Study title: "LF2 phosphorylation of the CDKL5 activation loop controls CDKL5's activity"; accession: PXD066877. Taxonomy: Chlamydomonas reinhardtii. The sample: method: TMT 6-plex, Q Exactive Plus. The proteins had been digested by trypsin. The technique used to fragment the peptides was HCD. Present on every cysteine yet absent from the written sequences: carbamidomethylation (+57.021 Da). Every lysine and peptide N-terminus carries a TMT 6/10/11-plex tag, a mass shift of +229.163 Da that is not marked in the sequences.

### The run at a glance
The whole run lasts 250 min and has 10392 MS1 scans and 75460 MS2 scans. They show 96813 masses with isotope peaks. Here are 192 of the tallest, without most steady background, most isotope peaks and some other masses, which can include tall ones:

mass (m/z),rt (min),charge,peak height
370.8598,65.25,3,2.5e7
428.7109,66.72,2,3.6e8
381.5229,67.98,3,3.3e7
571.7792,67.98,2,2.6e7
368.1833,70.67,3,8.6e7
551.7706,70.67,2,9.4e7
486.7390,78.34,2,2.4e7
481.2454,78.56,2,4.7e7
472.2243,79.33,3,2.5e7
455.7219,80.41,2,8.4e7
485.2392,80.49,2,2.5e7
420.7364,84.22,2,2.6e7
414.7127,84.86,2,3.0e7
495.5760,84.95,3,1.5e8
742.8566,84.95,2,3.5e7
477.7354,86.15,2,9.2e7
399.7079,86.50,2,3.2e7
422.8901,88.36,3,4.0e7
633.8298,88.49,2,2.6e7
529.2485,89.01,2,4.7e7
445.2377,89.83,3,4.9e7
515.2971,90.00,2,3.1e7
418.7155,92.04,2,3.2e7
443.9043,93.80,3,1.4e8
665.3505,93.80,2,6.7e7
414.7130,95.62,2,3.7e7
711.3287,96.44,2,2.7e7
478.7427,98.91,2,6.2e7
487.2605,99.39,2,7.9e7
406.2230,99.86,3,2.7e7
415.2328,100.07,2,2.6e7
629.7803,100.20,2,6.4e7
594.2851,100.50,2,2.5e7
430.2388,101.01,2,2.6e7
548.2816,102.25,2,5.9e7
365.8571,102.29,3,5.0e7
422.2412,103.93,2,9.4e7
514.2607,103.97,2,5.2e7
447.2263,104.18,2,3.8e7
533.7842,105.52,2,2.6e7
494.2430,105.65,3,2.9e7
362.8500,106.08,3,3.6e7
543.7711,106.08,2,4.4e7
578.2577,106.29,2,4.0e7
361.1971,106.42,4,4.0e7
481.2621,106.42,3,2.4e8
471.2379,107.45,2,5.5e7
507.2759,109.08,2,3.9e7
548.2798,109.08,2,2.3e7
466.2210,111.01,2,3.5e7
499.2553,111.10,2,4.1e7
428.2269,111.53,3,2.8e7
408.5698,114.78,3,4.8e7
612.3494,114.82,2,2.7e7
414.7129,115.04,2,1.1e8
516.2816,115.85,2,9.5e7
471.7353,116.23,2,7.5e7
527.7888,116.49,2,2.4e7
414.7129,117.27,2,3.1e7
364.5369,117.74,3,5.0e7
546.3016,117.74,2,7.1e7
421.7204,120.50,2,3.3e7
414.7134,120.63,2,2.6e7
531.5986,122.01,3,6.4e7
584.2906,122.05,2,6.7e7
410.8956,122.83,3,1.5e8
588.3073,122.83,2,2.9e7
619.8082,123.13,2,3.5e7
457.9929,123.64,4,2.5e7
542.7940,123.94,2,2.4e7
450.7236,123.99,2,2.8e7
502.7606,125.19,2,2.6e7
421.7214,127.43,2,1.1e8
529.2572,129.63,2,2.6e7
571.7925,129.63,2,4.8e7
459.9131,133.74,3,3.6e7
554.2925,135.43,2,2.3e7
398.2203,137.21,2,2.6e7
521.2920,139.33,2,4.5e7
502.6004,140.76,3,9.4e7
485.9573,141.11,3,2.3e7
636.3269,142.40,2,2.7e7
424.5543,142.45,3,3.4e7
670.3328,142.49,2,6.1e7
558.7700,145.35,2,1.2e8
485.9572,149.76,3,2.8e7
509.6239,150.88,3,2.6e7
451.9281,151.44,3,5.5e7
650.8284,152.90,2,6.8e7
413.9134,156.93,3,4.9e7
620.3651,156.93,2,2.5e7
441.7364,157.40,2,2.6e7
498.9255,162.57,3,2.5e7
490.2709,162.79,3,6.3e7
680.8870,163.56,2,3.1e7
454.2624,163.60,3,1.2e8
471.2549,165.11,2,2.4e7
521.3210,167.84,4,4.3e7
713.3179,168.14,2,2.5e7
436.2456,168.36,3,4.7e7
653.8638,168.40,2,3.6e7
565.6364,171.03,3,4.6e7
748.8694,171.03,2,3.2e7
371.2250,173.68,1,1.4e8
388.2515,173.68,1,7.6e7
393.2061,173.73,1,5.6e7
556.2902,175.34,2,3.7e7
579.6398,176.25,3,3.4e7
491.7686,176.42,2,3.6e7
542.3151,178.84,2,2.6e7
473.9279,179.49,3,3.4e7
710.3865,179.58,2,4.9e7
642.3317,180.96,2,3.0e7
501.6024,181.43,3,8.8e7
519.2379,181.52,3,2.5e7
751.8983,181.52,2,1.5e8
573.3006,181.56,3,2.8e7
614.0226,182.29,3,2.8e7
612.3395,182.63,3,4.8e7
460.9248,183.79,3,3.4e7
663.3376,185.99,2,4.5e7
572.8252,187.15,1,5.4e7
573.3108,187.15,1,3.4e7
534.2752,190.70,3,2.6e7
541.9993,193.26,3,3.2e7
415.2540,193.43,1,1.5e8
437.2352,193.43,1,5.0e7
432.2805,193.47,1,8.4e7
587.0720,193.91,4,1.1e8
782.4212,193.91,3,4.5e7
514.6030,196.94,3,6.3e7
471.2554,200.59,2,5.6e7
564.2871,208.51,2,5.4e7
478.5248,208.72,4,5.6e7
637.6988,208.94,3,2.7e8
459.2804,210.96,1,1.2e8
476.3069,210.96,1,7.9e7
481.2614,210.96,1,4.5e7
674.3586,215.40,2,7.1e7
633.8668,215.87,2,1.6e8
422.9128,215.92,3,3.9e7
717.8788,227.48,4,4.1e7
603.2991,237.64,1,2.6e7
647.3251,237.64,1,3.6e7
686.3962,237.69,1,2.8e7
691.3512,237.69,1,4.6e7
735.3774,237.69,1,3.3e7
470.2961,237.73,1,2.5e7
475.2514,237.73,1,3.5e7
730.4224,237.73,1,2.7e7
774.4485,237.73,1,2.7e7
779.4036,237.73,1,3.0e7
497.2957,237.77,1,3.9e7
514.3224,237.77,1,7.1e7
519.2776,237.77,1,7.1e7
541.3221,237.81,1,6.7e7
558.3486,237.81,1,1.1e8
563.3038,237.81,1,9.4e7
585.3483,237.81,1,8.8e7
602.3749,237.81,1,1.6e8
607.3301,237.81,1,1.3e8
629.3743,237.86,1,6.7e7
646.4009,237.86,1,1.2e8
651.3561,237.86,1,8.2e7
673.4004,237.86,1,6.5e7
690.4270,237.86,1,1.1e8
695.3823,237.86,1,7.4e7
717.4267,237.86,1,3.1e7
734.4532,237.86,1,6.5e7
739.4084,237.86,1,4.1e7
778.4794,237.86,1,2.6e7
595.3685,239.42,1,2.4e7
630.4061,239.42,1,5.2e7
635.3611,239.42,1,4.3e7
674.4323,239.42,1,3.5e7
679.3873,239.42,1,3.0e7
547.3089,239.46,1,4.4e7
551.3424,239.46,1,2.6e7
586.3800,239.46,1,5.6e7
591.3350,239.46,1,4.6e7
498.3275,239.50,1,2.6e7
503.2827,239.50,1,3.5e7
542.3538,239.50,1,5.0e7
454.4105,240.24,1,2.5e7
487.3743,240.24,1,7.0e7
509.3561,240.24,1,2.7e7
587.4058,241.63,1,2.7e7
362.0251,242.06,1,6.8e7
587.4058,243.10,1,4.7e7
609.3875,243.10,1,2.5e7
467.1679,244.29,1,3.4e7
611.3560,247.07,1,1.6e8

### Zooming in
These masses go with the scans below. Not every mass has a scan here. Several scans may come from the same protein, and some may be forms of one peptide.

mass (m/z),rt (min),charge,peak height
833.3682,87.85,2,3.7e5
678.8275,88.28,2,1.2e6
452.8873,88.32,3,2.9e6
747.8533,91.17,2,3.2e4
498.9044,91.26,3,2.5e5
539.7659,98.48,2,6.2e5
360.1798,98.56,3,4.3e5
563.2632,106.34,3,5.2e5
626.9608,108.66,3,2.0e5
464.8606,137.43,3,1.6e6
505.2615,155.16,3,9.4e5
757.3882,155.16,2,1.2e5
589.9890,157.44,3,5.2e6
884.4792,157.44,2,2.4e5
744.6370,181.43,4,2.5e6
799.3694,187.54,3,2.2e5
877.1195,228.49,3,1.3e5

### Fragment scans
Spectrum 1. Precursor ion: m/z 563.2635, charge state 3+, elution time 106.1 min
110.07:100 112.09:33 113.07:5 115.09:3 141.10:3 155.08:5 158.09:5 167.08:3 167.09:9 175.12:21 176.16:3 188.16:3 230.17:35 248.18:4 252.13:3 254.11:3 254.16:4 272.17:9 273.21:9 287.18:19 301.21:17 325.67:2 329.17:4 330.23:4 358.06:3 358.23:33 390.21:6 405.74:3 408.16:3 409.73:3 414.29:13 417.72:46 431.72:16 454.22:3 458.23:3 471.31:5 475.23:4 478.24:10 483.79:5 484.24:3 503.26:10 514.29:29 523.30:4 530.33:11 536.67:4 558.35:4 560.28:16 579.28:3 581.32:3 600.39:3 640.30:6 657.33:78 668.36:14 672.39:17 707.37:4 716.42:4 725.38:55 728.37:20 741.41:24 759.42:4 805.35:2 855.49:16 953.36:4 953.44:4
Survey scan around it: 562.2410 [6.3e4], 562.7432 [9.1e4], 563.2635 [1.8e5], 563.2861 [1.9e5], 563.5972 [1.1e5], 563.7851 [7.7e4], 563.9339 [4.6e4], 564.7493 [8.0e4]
Leading candidate: QPS(+79.97)GSGHAPGPSSGR
Certainty: tentative, 60%
Alternative assignments: QPSGS(+79.97)GHAPGPSSGR (speculative, 35%)
The doubt is over which residue is modified.
Protein: Inositol polyphosphate-related phosphatase domain-containing protein (CHLRE_11g467546v5, A0A2K3D791)
Ion assignments, taking the likeliest candidate: 110.07 is Imm-H; 112.09 is Imm-R-NH3; 155.08 is internal PG; 158.09 is y_1-NH3+; 175.12 is y_1+; 230.17 is whole tag; 252.13 is y_5++; 329.17 is y_7++; 330.23 is a_1+; 358.23 is b_1+; 431.72 is b_7-H3PO4++; 503.26 is y_5+; 560.28 is y_6+; 581.32 is b_4-H3PO4+; 640.30 is y_7-NH3+; 657.33 is y_7+; 668.36 is b_5-H3PO4+; 725.38 is b_6-H3PO4+; 728.37 is y_8+; 805.35 is b_6-H2O+

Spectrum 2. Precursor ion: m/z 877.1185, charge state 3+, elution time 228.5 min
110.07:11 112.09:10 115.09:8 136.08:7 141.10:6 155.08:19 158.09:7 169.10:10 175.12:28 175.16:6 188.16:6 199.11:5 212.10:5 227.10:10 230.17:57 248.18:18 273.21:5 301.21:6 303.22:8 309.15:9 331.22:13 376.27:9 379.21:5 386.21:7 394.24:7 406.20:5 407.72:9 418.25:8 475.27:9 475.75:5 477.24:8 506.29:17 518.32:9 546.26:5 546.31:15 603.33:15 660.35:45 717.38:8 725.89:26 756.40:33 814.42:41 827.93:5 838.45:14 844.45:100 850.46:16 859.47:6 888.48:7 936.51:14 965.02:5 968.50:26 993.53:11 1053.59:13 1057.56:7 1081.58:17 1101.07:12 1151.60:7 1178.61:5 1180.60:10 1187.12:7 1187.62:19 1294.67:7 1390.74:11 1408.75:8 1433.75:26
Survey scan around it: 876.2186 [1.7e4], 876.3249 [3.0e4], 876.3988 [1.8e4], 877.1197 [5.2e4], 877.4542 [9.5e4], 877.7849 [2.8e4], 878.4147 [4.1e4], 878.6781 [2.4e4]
Leading candidate: TSGAGGPGPGLPGVGEVRPLS(+79.97)ASSGR
Certainty: firm, 98%
Alternative assignments: nothing close
Protein: Inositol polyphosphate-related phosphatase domain-containing protein (CHLRE_11g467546v5, A0A2K3D791)
Ion assignments: 112.09 is Imm-R-NH3; 155.08 is internal GP; 158.09 is y_1-NH3+; 175.12 is y_1+; 212.10 is internal GGP; 230.17 is whole tag; 303.22 is a_1+; 309.15 is internal GPGP; 331.22 is b_1+; 406.20 is y_4+; 418.25 is b_2+; 475.27 is b_3+; 477.24 is y_5+; 506.29 is y_10-H3PO4++; 518.32 is a_4+; 546.26 is y_6-H3PO4+; 546.31 is b_4+; 603.33 is b_5+; 660.35 is b_6+; 725.89 is y_15-H3PO4++; 756.40 is y_8-H3PO4+; 814.42 is b_8+; 844.45 is prec-H3PO4+++; 859.47 is y_18-H3PO4++; 888.48 is b_18++; 936.51 is y_20-H3PO4++; 965.02 is y_21-H3PO4++; 968.50 is b_10+; 993.53 is y_22-H3PO4++; 1053.59 is a_11+; 1057.56 is y_24-H3PO4++; 1081.58 is b_11+; 1101.07 is y_25-H3PO4++

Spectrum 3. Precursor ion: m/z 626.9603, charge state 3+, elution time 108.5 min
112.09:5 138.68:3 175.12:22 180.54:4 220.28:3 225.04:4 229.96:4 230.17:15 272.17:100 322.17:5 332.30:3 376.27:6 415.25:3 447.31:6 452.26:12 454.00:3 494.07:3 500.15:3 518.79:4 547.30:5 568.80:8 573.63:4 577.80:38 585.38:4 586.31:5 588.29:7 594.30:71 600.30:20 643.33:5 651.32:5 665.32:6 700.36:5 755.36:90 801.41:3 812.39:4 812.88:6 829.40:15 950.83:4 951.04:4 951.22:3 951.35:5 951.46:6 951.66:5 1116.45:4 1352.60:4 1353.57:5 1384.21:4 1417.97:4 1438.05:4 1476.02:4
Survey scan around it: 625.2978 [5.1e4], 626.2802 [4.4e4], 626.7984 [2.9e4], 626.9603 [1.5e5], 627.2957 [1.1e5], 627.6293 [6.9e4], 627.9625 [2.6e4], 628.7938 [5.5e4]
Leading candidate: GGAGGGGGEGTGERPT(+79.97)PR
Certainty: good, 90%
Alternative assignments: nothing close
Protein: Inositol polyphosphate-related phosphatase domain-containing protein (CHLRE_11g467546v5, A0A2K3D791)
Ion assignments: 112.09 is Imm-R-NH3; 175.12 is y_1+; 230.17 is whole tag; 272.17 is y_2+; 415.25 is b_3+; 452.26 is y_4-H3PO4+; 586.31 is b_6+; 594.30 is prec-H3PO4+++; 643.33 is b_7+; 665.32 is b_14++; 700.36 is b_8+; 755.36 is b_16-H3PO4++; 801.41 is a_9+; 829.40 is b_9+

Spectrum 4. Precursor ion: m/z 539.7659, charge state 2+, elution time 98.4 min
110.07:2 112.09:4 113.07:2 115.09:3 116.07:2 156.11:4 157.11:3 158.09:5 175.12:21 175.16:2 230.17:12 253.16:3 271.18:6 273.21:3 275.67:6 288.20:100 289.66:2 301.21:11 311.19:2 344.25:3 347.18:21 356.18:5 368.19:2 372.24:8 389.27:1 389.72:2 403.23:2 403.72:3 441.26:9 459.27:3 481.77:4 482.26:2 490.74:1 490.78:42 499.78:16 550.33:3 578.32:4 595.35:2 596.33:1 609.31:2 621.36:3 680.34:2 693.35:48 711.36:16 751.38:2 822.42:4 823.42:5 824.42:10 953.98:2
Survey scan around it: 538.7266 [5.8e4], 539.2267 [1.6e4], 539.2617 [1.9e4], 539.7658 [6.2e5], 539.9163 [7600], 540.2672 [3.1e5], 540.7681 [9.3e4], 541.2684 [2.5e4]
Leading candidate: AAS(+79.97)HDLR
Certainty: firm, 99%
Alternative assignments: nothing close
Protein: Inositol polyphosphate-related phosphatase domain-containing protein (CHLRE_11g467546v5, A0A2K3D791)
Ion assignments: 110.07 is Imm-H; 112.09 is Imm-R-NH3; 157.11 is y_1-H2O+; 158.09 is y_1-NH3+; 175.12 is y_1+; 230.17 is whole tag; 271.18 is y_2-NH3+; 273.21 is a_1+; 288.20 is y_2+; 289.66 is b_4-H3PO4++; 301.21 is b_1+; 344.25 is a_2+; 347.18 is b_5-H3PO4++; 372.24 is b_2+; 403.23 is y_3+; 403.72 is b_6-H3PO4++; 441.26 is b_3-H3PO4+; 490.78 is prec-H3PO4++; 578.32 is b_4-H3PO4+; 609.31 is y_5-H3PO4+; 680.34 is y_6-H3PO4+; 693.35 is b_5-H3PO4+

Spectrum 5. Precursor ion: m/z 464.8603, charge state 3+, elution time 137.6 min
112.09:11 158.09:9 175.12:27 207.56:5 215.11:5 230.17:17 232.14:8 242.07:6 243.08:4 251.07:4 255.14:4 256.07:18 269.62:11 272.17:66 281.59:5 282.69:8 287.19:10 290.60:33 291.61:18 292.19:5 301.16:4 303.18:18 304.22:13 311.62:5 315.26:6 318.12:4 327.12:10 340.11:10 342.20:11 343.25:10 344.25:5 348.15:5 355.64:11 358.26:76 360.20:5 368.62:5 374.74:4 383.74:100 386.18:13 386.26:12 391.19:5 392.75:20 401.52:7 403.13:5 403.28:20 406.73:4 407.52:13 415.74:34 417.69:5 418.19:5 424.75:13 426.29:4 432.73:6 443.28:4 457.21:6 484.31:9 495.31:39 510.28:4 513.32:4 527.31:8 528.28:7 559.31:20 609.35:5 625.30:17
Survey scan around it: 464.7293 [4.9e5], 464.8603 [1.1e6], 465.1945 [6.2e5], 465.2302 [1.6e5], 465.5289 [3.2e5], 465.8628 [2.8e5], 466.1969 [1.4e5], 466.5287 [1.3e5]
Leading candidate: none found

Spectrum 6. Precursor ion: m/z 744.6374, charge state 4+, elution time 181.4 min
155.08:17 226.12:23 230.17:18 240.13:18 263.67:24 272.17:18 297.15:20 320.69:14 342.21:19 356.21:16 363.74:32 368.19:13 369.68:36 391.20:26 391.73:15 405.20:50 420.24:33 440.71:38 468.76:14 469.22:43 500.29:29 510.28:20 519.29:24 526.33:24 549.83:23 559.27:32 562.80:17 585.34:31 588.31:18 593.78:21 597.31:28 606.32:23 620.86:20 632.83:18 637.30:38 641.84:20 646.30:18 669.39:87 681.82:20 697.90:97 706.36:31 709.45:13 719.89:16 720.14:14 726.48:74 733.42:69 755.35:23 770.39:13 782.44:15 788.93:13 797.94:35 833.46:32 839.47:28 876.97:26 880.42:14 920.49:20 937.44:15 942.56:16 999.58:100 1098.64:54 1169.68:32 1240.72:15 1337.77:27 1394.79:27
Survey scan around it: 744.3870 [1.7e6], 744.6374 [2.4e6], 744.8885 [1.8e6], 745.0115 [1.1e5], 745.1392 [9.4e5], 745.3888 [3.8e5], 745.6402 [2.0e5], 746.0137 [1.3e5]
Leading candidate: RAS(+79.97)GGAAGPTSSAEAGPAAVGSEPKPR via the M+1 peak
Certainty: firm, 99%
Alternative assignments: nothing close
Protein: Inositol polyphosphate-related phosphatase domain-containing protein (CHLRE_11g467546v5, A0A2K3D791)
Ion assignments: 155.08 is internal GP; 226.12 is internal AGP; 230.17 is whole tag; 240.13 is internal PAA; 263.67 is b_3-H3PO4++; 272.17 is y_2+; 297.15 is internal AAGP; 320.69 is b_5-H3PO4++; 356.21 is b_6-H3PO4++; 363.74 is y_4++; 369.68 is b_5++; 391.73 is b_7-H3PO4++; 405.20 is b_6++; 420.24 is b_8-H3PO4++; 440.71 is b_7++; 468.76 is b_9-H3PO4++; 469.22 is b_8++; 500.29 is y_7++; 519.29 is b_10-H3PO4++; 526.33 is b_3-H3PO4+; 549.83 is y_8++; 559.27 is b_10-H2O++; 562.80 is b_11-H3PO4++; 585.34 is y_9++; 606.32 is b_12-H3PO4++; 620.86 is y_10++; 641.84 is b_13-H3PO4++; 646.30 is b_12-H2O++; 669.39 is y_11++; 681.82 is b_13-H2O++; 697.90 is y_12++; 706.36 is b_14-H3PO4++; 709.45 is y_4-NH3+; 719.89 is prec-H3PO4++++; 720.14 is prec-H3PO4++++ 13C; 726.48 is y_4+; 733.42 is y_13++; 755.35 is b_14++; 770.39 is b_16-H3PO4++; 782.44 is b_7-H3PO4+; 788.93 is y_14-H2O++; 797.94 is y_14++; 833.46 is y_15++; 839.47 is b_8-H3PO4+; 876.97 is y_16++; 880.42 is b_7+; 920.49 is y_17++; 937.44 is b_8+; 942.56 is y_6+; 999.58 is y_7+; 1098.64 is y_8+; 1169.68 is y_9+; 1240.72 is y_10+; 1337.77 is y_11+; 1394.79 is y_12+

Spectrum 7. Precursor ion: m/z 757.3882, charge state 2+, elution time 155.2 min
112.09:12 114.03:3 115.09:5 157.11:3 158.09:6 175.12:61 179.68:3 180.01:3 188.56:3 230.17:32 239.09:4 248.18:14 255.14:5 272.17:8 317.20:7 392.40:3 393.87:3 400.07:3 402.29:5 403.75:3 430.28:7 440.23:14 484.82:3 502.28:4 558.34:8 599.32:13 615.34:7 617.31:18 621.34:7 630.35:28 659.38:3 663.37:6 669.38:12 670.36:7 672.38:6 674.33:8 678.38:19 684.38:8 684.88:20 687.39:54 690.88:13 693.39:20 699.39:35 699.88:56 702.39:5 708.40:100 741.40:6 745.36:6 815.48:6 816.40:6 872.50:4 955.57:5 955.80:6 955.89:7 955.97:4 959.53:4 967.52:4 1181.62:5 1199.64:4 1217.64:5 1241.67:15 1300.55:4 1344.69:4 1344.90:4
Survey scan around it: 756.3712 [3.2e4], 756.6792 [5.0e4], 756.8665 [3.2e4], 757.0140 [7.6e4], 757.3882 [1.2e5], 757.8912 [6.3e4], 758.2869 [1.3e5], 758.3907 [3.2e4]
Leading candidate: SLQSGLGSS(+79.97)GRR
Certainty: good, 90%
Alternative assignments: SLQSGLGS(+79.97)SGRR (speculative, 5%)
The doubt is over which residue is modified.
Protein: Inositol polyphosphate-related phosphatase domain-containing protein (CHLRE_11g467546v5, A0A2K3D791)
Ion assignments, taking the likeliest candidate: 112.09 is Imm-R-NH3; 157.11 is y_1-H2O+; 158.09 is y_1-NH3+; 175.12 is y_1+; 230.17 is whole tag; 317.20 is b_1+; 402.29 is a_2+; 430.28 is b_2+; 558.34 is b_3+; 621.34 is b_11-H3PO4++; 684.38 is b_5-H2O+; 702.39 is b_5+; 708.40 is prec-H3PO4++; 815.48 is b_6+; 872.50 is b_7+; 959.53 is b_8+; 1241.67 is b_11-H3PO4+

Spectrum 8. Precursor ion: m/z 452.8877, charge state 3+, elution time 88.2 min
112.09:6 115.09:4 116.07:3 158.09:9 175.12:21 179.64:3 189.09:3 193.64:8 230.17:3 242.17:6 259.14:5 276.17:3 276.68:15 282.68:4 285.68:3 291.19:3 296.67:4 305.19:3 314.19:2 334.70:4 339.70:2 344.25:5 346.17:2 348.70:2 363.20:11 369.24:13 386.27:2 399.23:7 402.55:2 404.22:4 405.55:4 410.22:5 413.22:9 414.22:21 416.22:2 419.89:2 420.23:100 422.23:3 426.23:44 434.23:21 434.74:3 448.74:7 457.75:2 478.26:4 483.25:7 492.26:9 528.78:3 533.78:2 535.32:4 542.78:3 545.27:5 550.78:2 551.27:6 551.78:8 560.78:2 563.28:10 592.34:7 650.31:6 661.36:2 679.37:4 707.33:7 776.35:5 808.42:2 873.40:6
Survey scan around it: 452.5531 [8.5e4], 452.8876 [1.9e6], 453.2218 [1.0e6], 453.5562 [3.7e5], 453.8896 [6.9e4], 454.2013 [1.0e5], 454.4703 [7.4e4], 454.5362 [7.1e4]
Leading candidate: RPS(+79.97)GSEASTR
Certainty: firm, 99%
Alternative assignments: nothing close
Protein: Inositol polyphosphate-related phosphatase domain-containing protein (CHLRE_11g467546v5, A0A2K3D791)
Ion assignments: 112.09 is Imm-R-NH3; 158.09 is y_1-NH3+; 175.12 is y_1+; 189.09 is internal ST; 193.64 is b_1++; 230.17 is whole tag; 242.17 is b_2++; 259.14 is y_2-NH3+; 276.17 is y_2+; 276.68 is b_3-H3PO4++; 305.19 is b_4-H3PO4++; 346.17 is y_3-NH3+; 348.70 is b_5-H3PO4++; 363.20 is y_3+; 386.27 is b_1+; 413.22 is b_6-H3PO4++; 416.22 is y_4-H2O+; 420.23 is prec-H3PO4+++; 434.23 is y_4+; 448.74 is b_7-H3PO4++; 492.26 is b_8-H3PO4++; 542.78 is b_9-H3PO4++; 545.27 is y_5-H2O+; 563.28 is y_5+; 650.31 is y_6+; 873.40 is y_9-H3PO4+

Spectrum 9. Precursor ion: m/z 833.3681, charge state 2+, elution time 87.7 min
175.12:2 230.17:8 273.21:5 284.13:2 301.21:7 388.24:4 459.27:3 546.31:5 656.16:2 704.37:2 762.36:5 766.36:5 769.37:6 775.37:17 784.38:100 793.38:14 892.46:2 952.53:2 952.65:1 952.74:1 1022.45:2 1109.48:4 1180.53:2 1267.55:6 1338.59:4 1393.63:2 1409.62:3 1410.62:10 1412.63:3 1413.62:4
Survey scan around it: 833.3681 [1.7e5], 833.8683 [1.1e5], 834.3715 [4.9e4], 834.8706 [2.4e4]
Leading candidate: ASASGTSTSGSGSGS(+79.97)R
Certainty: speculative, 25%
Alternative assignments: ASASGTSTSGSGS(+79.97)GSR (speculative, 20%); ASASGTSTSGS(+79.97)GSGSR (speculative, 20%); ASASGTSTS(+79.97)GSGSGSR (speculative, 20%)
The doubt is over which residue is modified.
Protein: Inositol polyphosphate-related phosphatase domain-containing protein (CHLRE_11g467546v5, A0A2K3D791)
Ion assignments, taking the likeliest candidate: 175.12 is y_1+; 230.17 is whole tag; 273.21 is a_1+; 301.21 is b_1+; 388.24 is b_2+; 459.27 is b_3+; 546.31 is b_4+; 704.37 is b_6+; 784.38 is prec-H3PO4++; 892.46 is b_8+; 1022.45 is y_12-H3PO4+; 1109.48 is y_13-H3PO4+; 1267.55 is y_15-H3PO4+; 1393.63 is b_15-H3PO4+

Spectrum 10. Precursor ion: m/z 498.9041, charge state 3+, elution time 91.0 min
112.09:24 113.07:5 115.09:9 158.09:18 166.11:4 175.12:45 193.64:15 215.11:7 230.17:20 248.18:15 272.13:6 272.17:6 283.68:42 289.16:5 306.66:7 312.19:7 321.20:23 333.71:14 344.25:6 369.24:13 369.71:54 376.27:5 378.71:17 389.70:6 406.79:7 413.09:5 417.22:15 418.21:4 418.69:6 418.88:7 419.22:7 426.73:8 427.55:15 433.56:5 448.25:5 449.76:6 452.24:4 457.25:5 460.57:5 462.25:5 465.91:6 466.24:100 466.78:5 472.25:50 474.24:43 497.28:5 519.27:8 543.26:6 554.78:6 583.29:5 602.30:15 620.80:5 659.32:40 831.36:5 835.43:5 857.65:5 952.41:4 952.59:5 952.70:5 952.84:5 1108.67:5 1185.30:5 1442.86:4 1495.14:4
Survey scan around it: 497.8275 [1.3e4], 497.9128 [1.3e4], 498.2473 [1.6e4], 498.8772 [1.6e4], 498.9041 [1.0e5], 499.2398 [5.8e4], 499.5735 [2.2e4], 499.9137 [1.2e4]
Leading candidate: RPT(+79.97)GDGGAGGAGGR
Certainty: firm, 99%
Alternative assignments: nothing close
Protein: Inositol polyphosphate-related phosphatase domain-containing protein (CHLRE_11g467546v5, A0A2K3D791)
Ion assignments: 112.09 is Imm-R-NH3; 158.09 is y_1-NH3+; 175.12 is y_1+; 193.64 is b_1++; 215.11 is y_2-NH3+; 230.17 is whole tag; 272.13 is y_3-NH3+; 283.68 is b_3-H3PO4++; 289.16 is y_3+; 312.19 is b_4-H3PO4++; 369.71 is b_5-H3PO4++; 417.22 is y_5+; 418.69 is b_5++; 426.73 is b_7-H3PO4++; 462.25 is b_8-H3PO4++; 466.24 is prec-H3PO4+++; 474.24 is y_6+; 519.27 is b_10-H3PO4++; 554.78 is b_11-H3PO4++; 583.29 is b_12-H3PO4++; 602.30 is y_8+; 659.32 is y_9+; 831.36 is y_11+

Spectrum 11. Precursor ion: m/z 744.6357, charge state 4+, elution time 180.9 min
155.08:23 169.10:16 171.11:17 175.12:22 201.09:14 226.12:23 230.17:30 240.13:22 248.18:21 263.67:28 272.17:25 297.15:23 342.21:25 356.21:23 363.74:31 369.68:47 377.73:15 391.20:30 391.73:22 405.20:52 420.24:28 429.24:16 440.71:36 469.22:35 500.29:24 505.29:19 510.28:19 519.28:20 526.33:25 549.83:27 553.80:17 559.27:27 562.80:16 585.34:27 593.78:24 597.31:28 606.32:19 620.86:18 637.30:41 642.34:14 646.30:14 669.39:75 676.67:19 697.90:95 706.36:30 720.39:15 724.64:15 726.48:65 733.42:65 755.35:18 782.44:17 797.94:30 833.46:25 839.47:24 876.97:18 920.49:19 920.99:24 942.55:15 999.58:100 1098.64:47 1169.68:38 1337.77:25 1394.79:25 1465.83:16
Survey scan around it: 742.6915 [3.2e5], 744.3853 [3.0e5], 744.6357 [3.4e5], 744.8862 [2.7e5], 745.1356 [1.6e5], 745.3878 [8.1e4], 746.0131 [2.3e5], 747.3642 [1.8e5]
Leading candidate: RAS(+79.97)GGAAGPTSSAEAGPAAVGSEPKPR via the M+1 peak
Certainty: firm, 99%
Alternative assignments: nothing close
Protein: Inositol polyphosphate-related phosphatase domain-containing protein (CHLRE_11g467546v5, A0A2K3D791)
Ion assignments: 155.08 is internal GP; 169.10 is internal PA; 171.11 is internal AV; 175.12 is y_1+; 201.09 is internal AE; 226.12 is internal AGP; 230.17 is whole tag; 240.13 is internal PAA; 263.67 is b_3-H3PO4++; 272.17 is y_2+; 297.15 is internal AAGP; 356.21 is b_6-H3PO4++; 363.74 is y_4++; 369.68 is b_5++; 391.73 is b_7-H3PO4++; 405.20 is b_6++; 420.24 is b_8-H3PO4++; 440.71 is b_7++; 469.22 is b_8++; 500.29 is y_7++; 519.28 is b_10-H3PO4++; 526.33 is b_3-H3PO4+; 549.83 is y_8++; 559.27 is b_10-H2O++; 562.80 is b_11-H3PO4++; 585.34 is y_9++; 606.32 is b_12-H3PO4++; 620.86 is y_10++; 646.30 is b_12-H2O++; 669.39 is y_11++; 697.90 is y_12++; 706.36 is b_14-H3PO4++; 726.48 is y_4+; 733.42 is y_13++; 755.35 is b_14++; 782.44 is b_7-H3PO4+; 797.94 is y_14++; 833.46 is y_15++; 839.47 is b_8-H3PO4+; 876.97 is y_16++; 920.49 is y_17++; 920.99 is y_17++ 13C; 942.55 is y_6+; 999.58 is y_7+; 1098.64 is y_8+; 1169.68 is y_9+; 1337.77 is y_11+; 1394.79 is y_12+; 1465.83 is y_13+

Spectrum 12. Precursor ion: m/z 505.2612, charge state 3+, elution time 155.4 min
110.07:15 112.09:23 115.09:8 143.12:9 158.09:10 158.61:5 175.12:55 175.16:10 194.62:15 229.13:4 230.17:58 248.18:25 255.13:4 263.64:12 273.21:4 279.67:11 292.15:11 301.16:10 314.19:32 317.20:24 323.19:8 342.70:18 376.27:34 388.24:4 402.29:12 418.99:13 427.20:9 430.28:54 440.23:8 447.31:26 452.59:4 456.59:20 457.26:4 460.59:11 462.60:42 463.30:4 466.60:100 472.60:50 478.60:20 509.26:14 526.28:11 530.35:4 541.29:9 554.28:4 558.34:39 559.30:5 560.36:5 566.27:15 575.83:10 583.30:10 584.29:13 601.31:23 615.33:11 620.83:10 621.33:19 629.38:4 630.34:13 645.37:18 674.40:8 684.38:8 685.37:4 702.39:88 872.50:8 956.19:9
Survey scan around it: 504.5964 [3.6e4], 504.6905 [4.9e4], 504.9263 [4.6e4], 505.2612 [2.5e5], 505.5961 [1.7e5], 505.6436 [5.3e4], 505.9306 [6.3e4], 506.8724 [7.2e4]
Same neutral mass as scan 7, at another charge and at about the same time. The peaks in common include that scan's b_1+, b_2+, b_3+, b_5+, b_7+ and y_1+.
Leading candidate: SLQSGLGSS(+79.97)GRR
Certainty: good, 95%
Alternative assignments: nothing close
Protein: Inositol polyphosphate-related phosphatase domain-containing protein (CHLRE_11g467546v5, A0A2K3D791)
Ion assignments: 112.09 is Imm-R-NH3; 158.09 is y_1-NH3+; 175.12 is y_1+; 194.62 is y_3++; 229.13 is y_4-H3PO4++; 230.17 is whole tag; 301.16 is y_6-H3PO4++; 317.20 is b_1+; 388.24 is y_3+; 402.29 is a_2+; 430.28 is b_2+; 457.26 is y_4-H3PO4+; 472.60 is prec-H3PO4+++; 530.35 is a_3+; 558.34 is b_3+; 601.31 is y_6-H3PO4+; 621.33 is b_11-H3PO4++; 645.37 is b_4+; 674.40 is a_5+; 684.38 is b_5-H2O+; 685.37 is b_5-NH3+; 702.39 is b_5+; 872.50 is b_7+

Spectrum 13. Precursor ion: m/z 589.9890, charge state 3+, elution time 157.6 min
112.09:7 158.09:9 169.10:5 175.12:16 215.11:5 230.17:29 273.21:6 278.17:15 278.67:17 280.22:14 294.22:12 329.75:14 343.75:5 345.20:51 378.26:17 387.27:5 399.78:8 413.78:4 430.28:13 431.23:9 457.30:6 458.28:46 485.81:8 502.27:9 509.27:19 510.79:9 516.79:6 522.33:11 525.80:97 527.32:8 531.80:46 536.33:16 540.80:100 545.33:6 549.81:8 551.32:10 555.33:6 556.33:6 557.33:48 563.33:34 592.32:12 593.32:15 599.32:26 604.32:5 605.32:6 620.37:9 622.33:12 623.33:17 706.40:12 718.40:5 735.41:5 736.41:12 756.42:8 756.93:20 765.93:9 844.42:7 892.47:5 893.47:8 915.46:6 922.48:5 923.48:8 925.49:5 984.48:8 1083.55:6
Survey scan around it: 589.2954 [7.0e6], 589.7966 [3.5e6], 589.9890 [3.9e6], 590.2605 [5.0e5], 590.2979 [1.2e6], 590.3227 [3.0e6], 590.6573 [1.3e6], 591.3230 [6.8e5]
Leading candidate: KVS(+79.97)ASGTPAAGAGR
Certainty: firm, 99%
Alternative assignments: nothing close
Protein: Inositol polyphosphate-related phosphatase domain-containing protein (CHLRE_11g467546v5, A0A2K3D791)
Ion assignments: 112.09 is Imm-R-NH3; 158.09 is y_1-NH3+; 175.12 is y_1+; 215.11 is y_2-NH3+; 230.17 is whole tag; 294.22 is b_1++; 343.75 is b_2++; 378.26 is b_3-H3PO4++; 413.78 is b_4-H3PO4++; 431.23 is y_5+; 457.30 is b_5-H3PO4++; 485.81 is b_6-H3PO4++; 502.27 is y_6+; 536.33 is b_7-H3PO4++; 557.33 is prec-H3PO4+++; 599.32 is y_7+; 620.37 is b_9-H3PO4++; 844.42 is y_10+; 915.46 is y_11+; 984.48 is y_12-H3PO4+; 1083.55 is y_13-H3PO4+

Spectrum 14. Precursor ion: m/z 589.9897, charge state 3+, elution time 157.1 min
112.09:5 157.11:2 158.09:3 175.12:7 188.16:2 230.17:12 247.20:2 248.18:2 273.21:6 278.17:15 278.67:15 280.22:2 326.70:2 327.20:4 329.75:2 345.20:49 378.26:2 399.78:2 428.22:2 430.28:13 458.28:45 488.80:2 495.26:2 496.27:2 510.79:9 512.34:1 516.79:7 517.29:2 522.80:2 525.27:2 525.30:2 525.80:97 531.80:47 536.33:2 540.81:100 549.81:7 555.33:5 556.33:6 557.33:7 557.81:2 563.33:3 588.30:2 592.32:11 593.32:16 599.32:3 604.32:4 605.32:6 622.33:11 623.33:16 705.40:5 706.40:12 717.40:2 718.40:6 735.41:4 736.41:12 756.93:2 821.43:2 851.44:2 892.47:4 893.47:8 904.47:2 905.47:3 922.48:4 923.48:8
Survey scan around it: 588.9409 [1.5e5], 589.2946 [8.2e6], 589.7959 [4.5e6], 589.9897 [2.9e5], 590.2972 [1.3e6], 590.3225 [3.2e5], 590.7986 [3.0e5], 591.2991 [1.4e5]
Leading candidate: KVSASGT(+79.97)PAAGAGR
Certainty: speculative, 30%
Alternative assignments: KVS(+79.97)ASGTPAAGAGR (speculative, 20%); KVSAS(+79.97)GTPAAGAGR (speculative, 5%)
The doubt is over which residue is modified.
Protein: Inositol polyphosphate-related phosphatase domain-containing protein (CHLRE_11g467546v5, A0A2K3D791), if the peptide is right
Ion assignments, taking the likeliest candidate: 112.09 is Imm-R-NH3; 157.11 is y_1-H2O+; 158.09 is y_1-NH3+; 175.12 is y_1+; 230.17 is whole tag; 378.26 is b_3-H2O++; 536.33 is b_7-H3PO4++; 557.33 is prec-H3PO4+++; 599.32 is y_7+

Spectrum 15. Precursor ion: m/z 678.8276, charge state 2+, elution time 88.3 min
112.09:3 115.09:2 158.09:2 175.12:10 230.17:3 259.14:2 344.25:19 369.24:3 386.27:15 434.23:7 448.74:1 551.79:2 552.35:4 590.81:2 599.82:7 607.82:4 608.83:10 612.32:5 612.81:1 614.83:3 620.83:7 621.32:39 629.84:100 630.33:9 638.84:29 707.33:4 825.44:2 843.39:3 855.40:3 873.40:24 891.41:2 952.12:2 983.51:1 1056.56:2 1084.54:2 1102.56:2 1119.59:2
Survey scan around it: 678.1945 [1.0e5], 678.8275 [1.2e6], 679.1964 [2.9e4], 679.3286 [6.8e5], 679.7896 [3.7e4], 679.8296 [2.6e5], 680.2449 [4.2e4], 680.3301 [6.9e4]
Same neutral mass as scan 8, at another charge and at about the same time. Recurring here: that scan's b_1+, y_1+ and y_4+.
Leading candidate: RPS(+79.97)GSEASTR
Certainty: firm, 98%
Alternative assignments: nothing close
Protein: Inositol polyphosphate-related phosphatase domain-containing protein (CHLRE_11g467546v5, A0A2K3D791)
Ion assignments: 112.09 is Imm-R-NH3; 158.09 is y_1-NH3+; 175.12 is y_1+; 230.17 is whole tag; 259.14 is y_2-NH3+; 386.27 is b_1+; 434.23 is y_4+; 448.74 is b_7-H3PO4++; 552.35 is b_3-H3PO4+; 629.84 is prec-H3PO4++; 707.33 is b_4+; 825.44 is b_6-H3PO4+; 873.40 is y_9-H3PO4+; 983.51 is b_8-H3PO4+; 1084.54 is b_9-H3PO4+

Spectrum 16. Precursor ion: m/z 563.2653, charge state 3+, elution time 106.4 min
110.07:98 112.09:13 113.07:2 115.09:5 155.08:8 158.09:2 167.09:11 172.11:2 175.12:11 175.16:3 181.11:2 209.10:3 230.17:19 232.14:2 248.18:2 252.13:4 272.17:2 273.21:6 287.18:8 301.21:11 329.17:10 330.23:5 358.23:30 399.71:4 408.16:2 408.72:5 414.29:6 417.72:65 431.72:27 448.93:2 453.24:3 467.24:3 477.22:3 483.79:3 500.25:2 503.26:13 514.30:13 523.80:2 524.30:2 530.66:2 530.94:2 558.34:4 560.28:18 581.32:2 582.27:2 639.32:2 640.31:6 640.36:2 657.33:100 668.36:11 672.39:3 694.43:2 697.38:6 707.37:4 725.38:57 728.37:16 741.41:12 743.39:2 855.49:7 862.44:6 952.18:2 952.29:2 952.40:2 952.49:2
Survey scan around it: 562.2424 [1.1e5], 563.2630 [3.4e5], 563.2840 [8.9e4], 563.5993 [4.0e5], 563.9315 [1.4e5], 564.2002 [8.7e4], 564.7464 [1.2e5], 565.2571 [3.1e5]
Leading candidate: QPS(+79.97)GSGHAPGPSSGR
Certainty: fair, 65%
Alternative assignments: QPSGS(+79.97)GHAPGPSSGR (speculative, 35%)
The doubt is over which residue is modified.
Protein: Inositol polyphosphate-related phosphatase domain-containing protein (CHLRE_11g467546v5, A0A2K3D791)
Ion assignments, taking the likeliest candidate: 110.07 is Imm-H; 112.09 is Imm-R-NH3; 155.08 is internal PG; 158.09 is y_1-NH3+; 175.12 is y_1+; 181.11 is internal HA-CO; 209.10 is internal HA; 230.17 is whole tag; 232.14 is y_2+; 252.13 is y_5++; 329.17 is y_7++; 330.23 is a_1+; 358.23 is b_1+; 431.72 is b_7-H3PO4++; 467.24 is b_8-H3PO4++; 503.26 is y_5+; 524.30 is b_3-H3PO4+; 560.28 is y_6+; 581.32 is b_4-H3PO4+; 639.32 is y_7-H2O+; 640.31 is y_7-NH3+; 657.33 is y_7+; 668.36 is b_5-H3PO4+; 725.38 is b_6-H3PO4+; 728.37 is y_8+; 862.44 is b_7-H3PO4+

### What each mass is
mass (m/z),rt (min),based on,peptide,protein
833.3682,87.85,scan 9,ASASGTSTSGSGSGS(+79.97)R (site uncertain),Inositol polyphosphate-related phosphatase domain-containing protein (A0A2K3D791)
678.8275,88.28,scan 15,RPS(+79.97)GSEASTR,Inositol polyphosphate-related phosphatase domain-containing protein (A0A2K3D791)
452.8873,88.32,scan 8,RPS(+79.97)GSEASTR,Inositol polyphosphate-related phosphatase domain-containing protein (A0A2K3D791)
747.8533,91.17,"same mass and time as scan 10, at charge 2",RPT(+79.97)GDGGAGGAGGR,Inositol polyphosphate-related phosphatase domain-containing protein (A0A2K3D791)
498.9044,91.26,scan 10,RPT(+79.97)GDGGAGGAGGR,Inositol polyphosphate-related phosphatase domain-containing protein (A0A2K3D791)
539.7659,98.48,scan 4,AAS(+79.97)HDLR,Inositol polyphosphate-related phosphatase domain-containing protein (A0A2K3D791)
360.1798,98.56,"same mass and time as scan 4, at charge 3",AAS(+79.97)HDLR,Inositol polyphosphate-related phosphatase domain-containing protein (A0A2K3D791)
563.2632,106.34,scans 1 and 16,QPS(+79.97)GSGHAPGPSSGR (site uncertain),Inositol polyphosphate-related phosphatase domain-containing protein (A0A2K3D791)
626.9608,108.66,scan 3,GGAGGGGGEGTGERPT(+79.97)PR,Inositol polyphosphate-related phosphatase domain-containing protein (A0A2K3D791)
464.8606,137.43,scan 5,unlabelled,-
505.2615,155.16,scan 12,SLQSGLGSS(+79.97)GRR,Inositol polyphosphate-related phosphatase domain-containing protein (A0A2K3D791)
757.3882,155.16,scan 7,SLQSGLGSS(+79.97)GRR (site uncertain),Inositol polyphosphate-related phosphatase domain-containing protein (A0A2K3D791)
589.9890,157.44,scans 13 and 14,KVS(+79.97)ASGTPAAGAGR,Inositol polyphosphate-related phosphatase domain-containing protein (A0A2K3D791)
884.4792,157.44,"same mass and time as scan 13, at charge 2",KVS(+79.97)ASGTPAAGAGR,Inositol polyphosphate-related phosphatase domain-containing protein (A0A2K3D791)
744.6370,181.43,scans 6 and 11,RAS(+79.97)GGAAGPTSSAEAGPAAVGSEPKPR via the M+1 peak,Inositol polyphosphate-related phosphatase domain-containing protein (A0A2K3D791)
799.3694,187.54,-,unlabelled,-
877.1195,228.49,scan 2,TSGAGGPGPGLPGVGEVRPLS(+79.97)ASSGR,Inositol polyphosphate-related phosphatase domain-containing protein (A0A2K3D791)

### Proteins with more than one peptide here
- Scans 1, 2, 3, 4, 6, 7, 8, 9, 10, 11, 12, 13, 15 and 16: 10 peptides of Inositol polyphosphate-related phosphatase domain-containing protein (CHLRE_11g467546v5, A0A2K3D791). These scans cover residues 106-115, 124-141, 193-208, 214-227, 331-398, 577-583, 611-624 and 809-820 of its 1607 residues. Scan 14 may belong here too.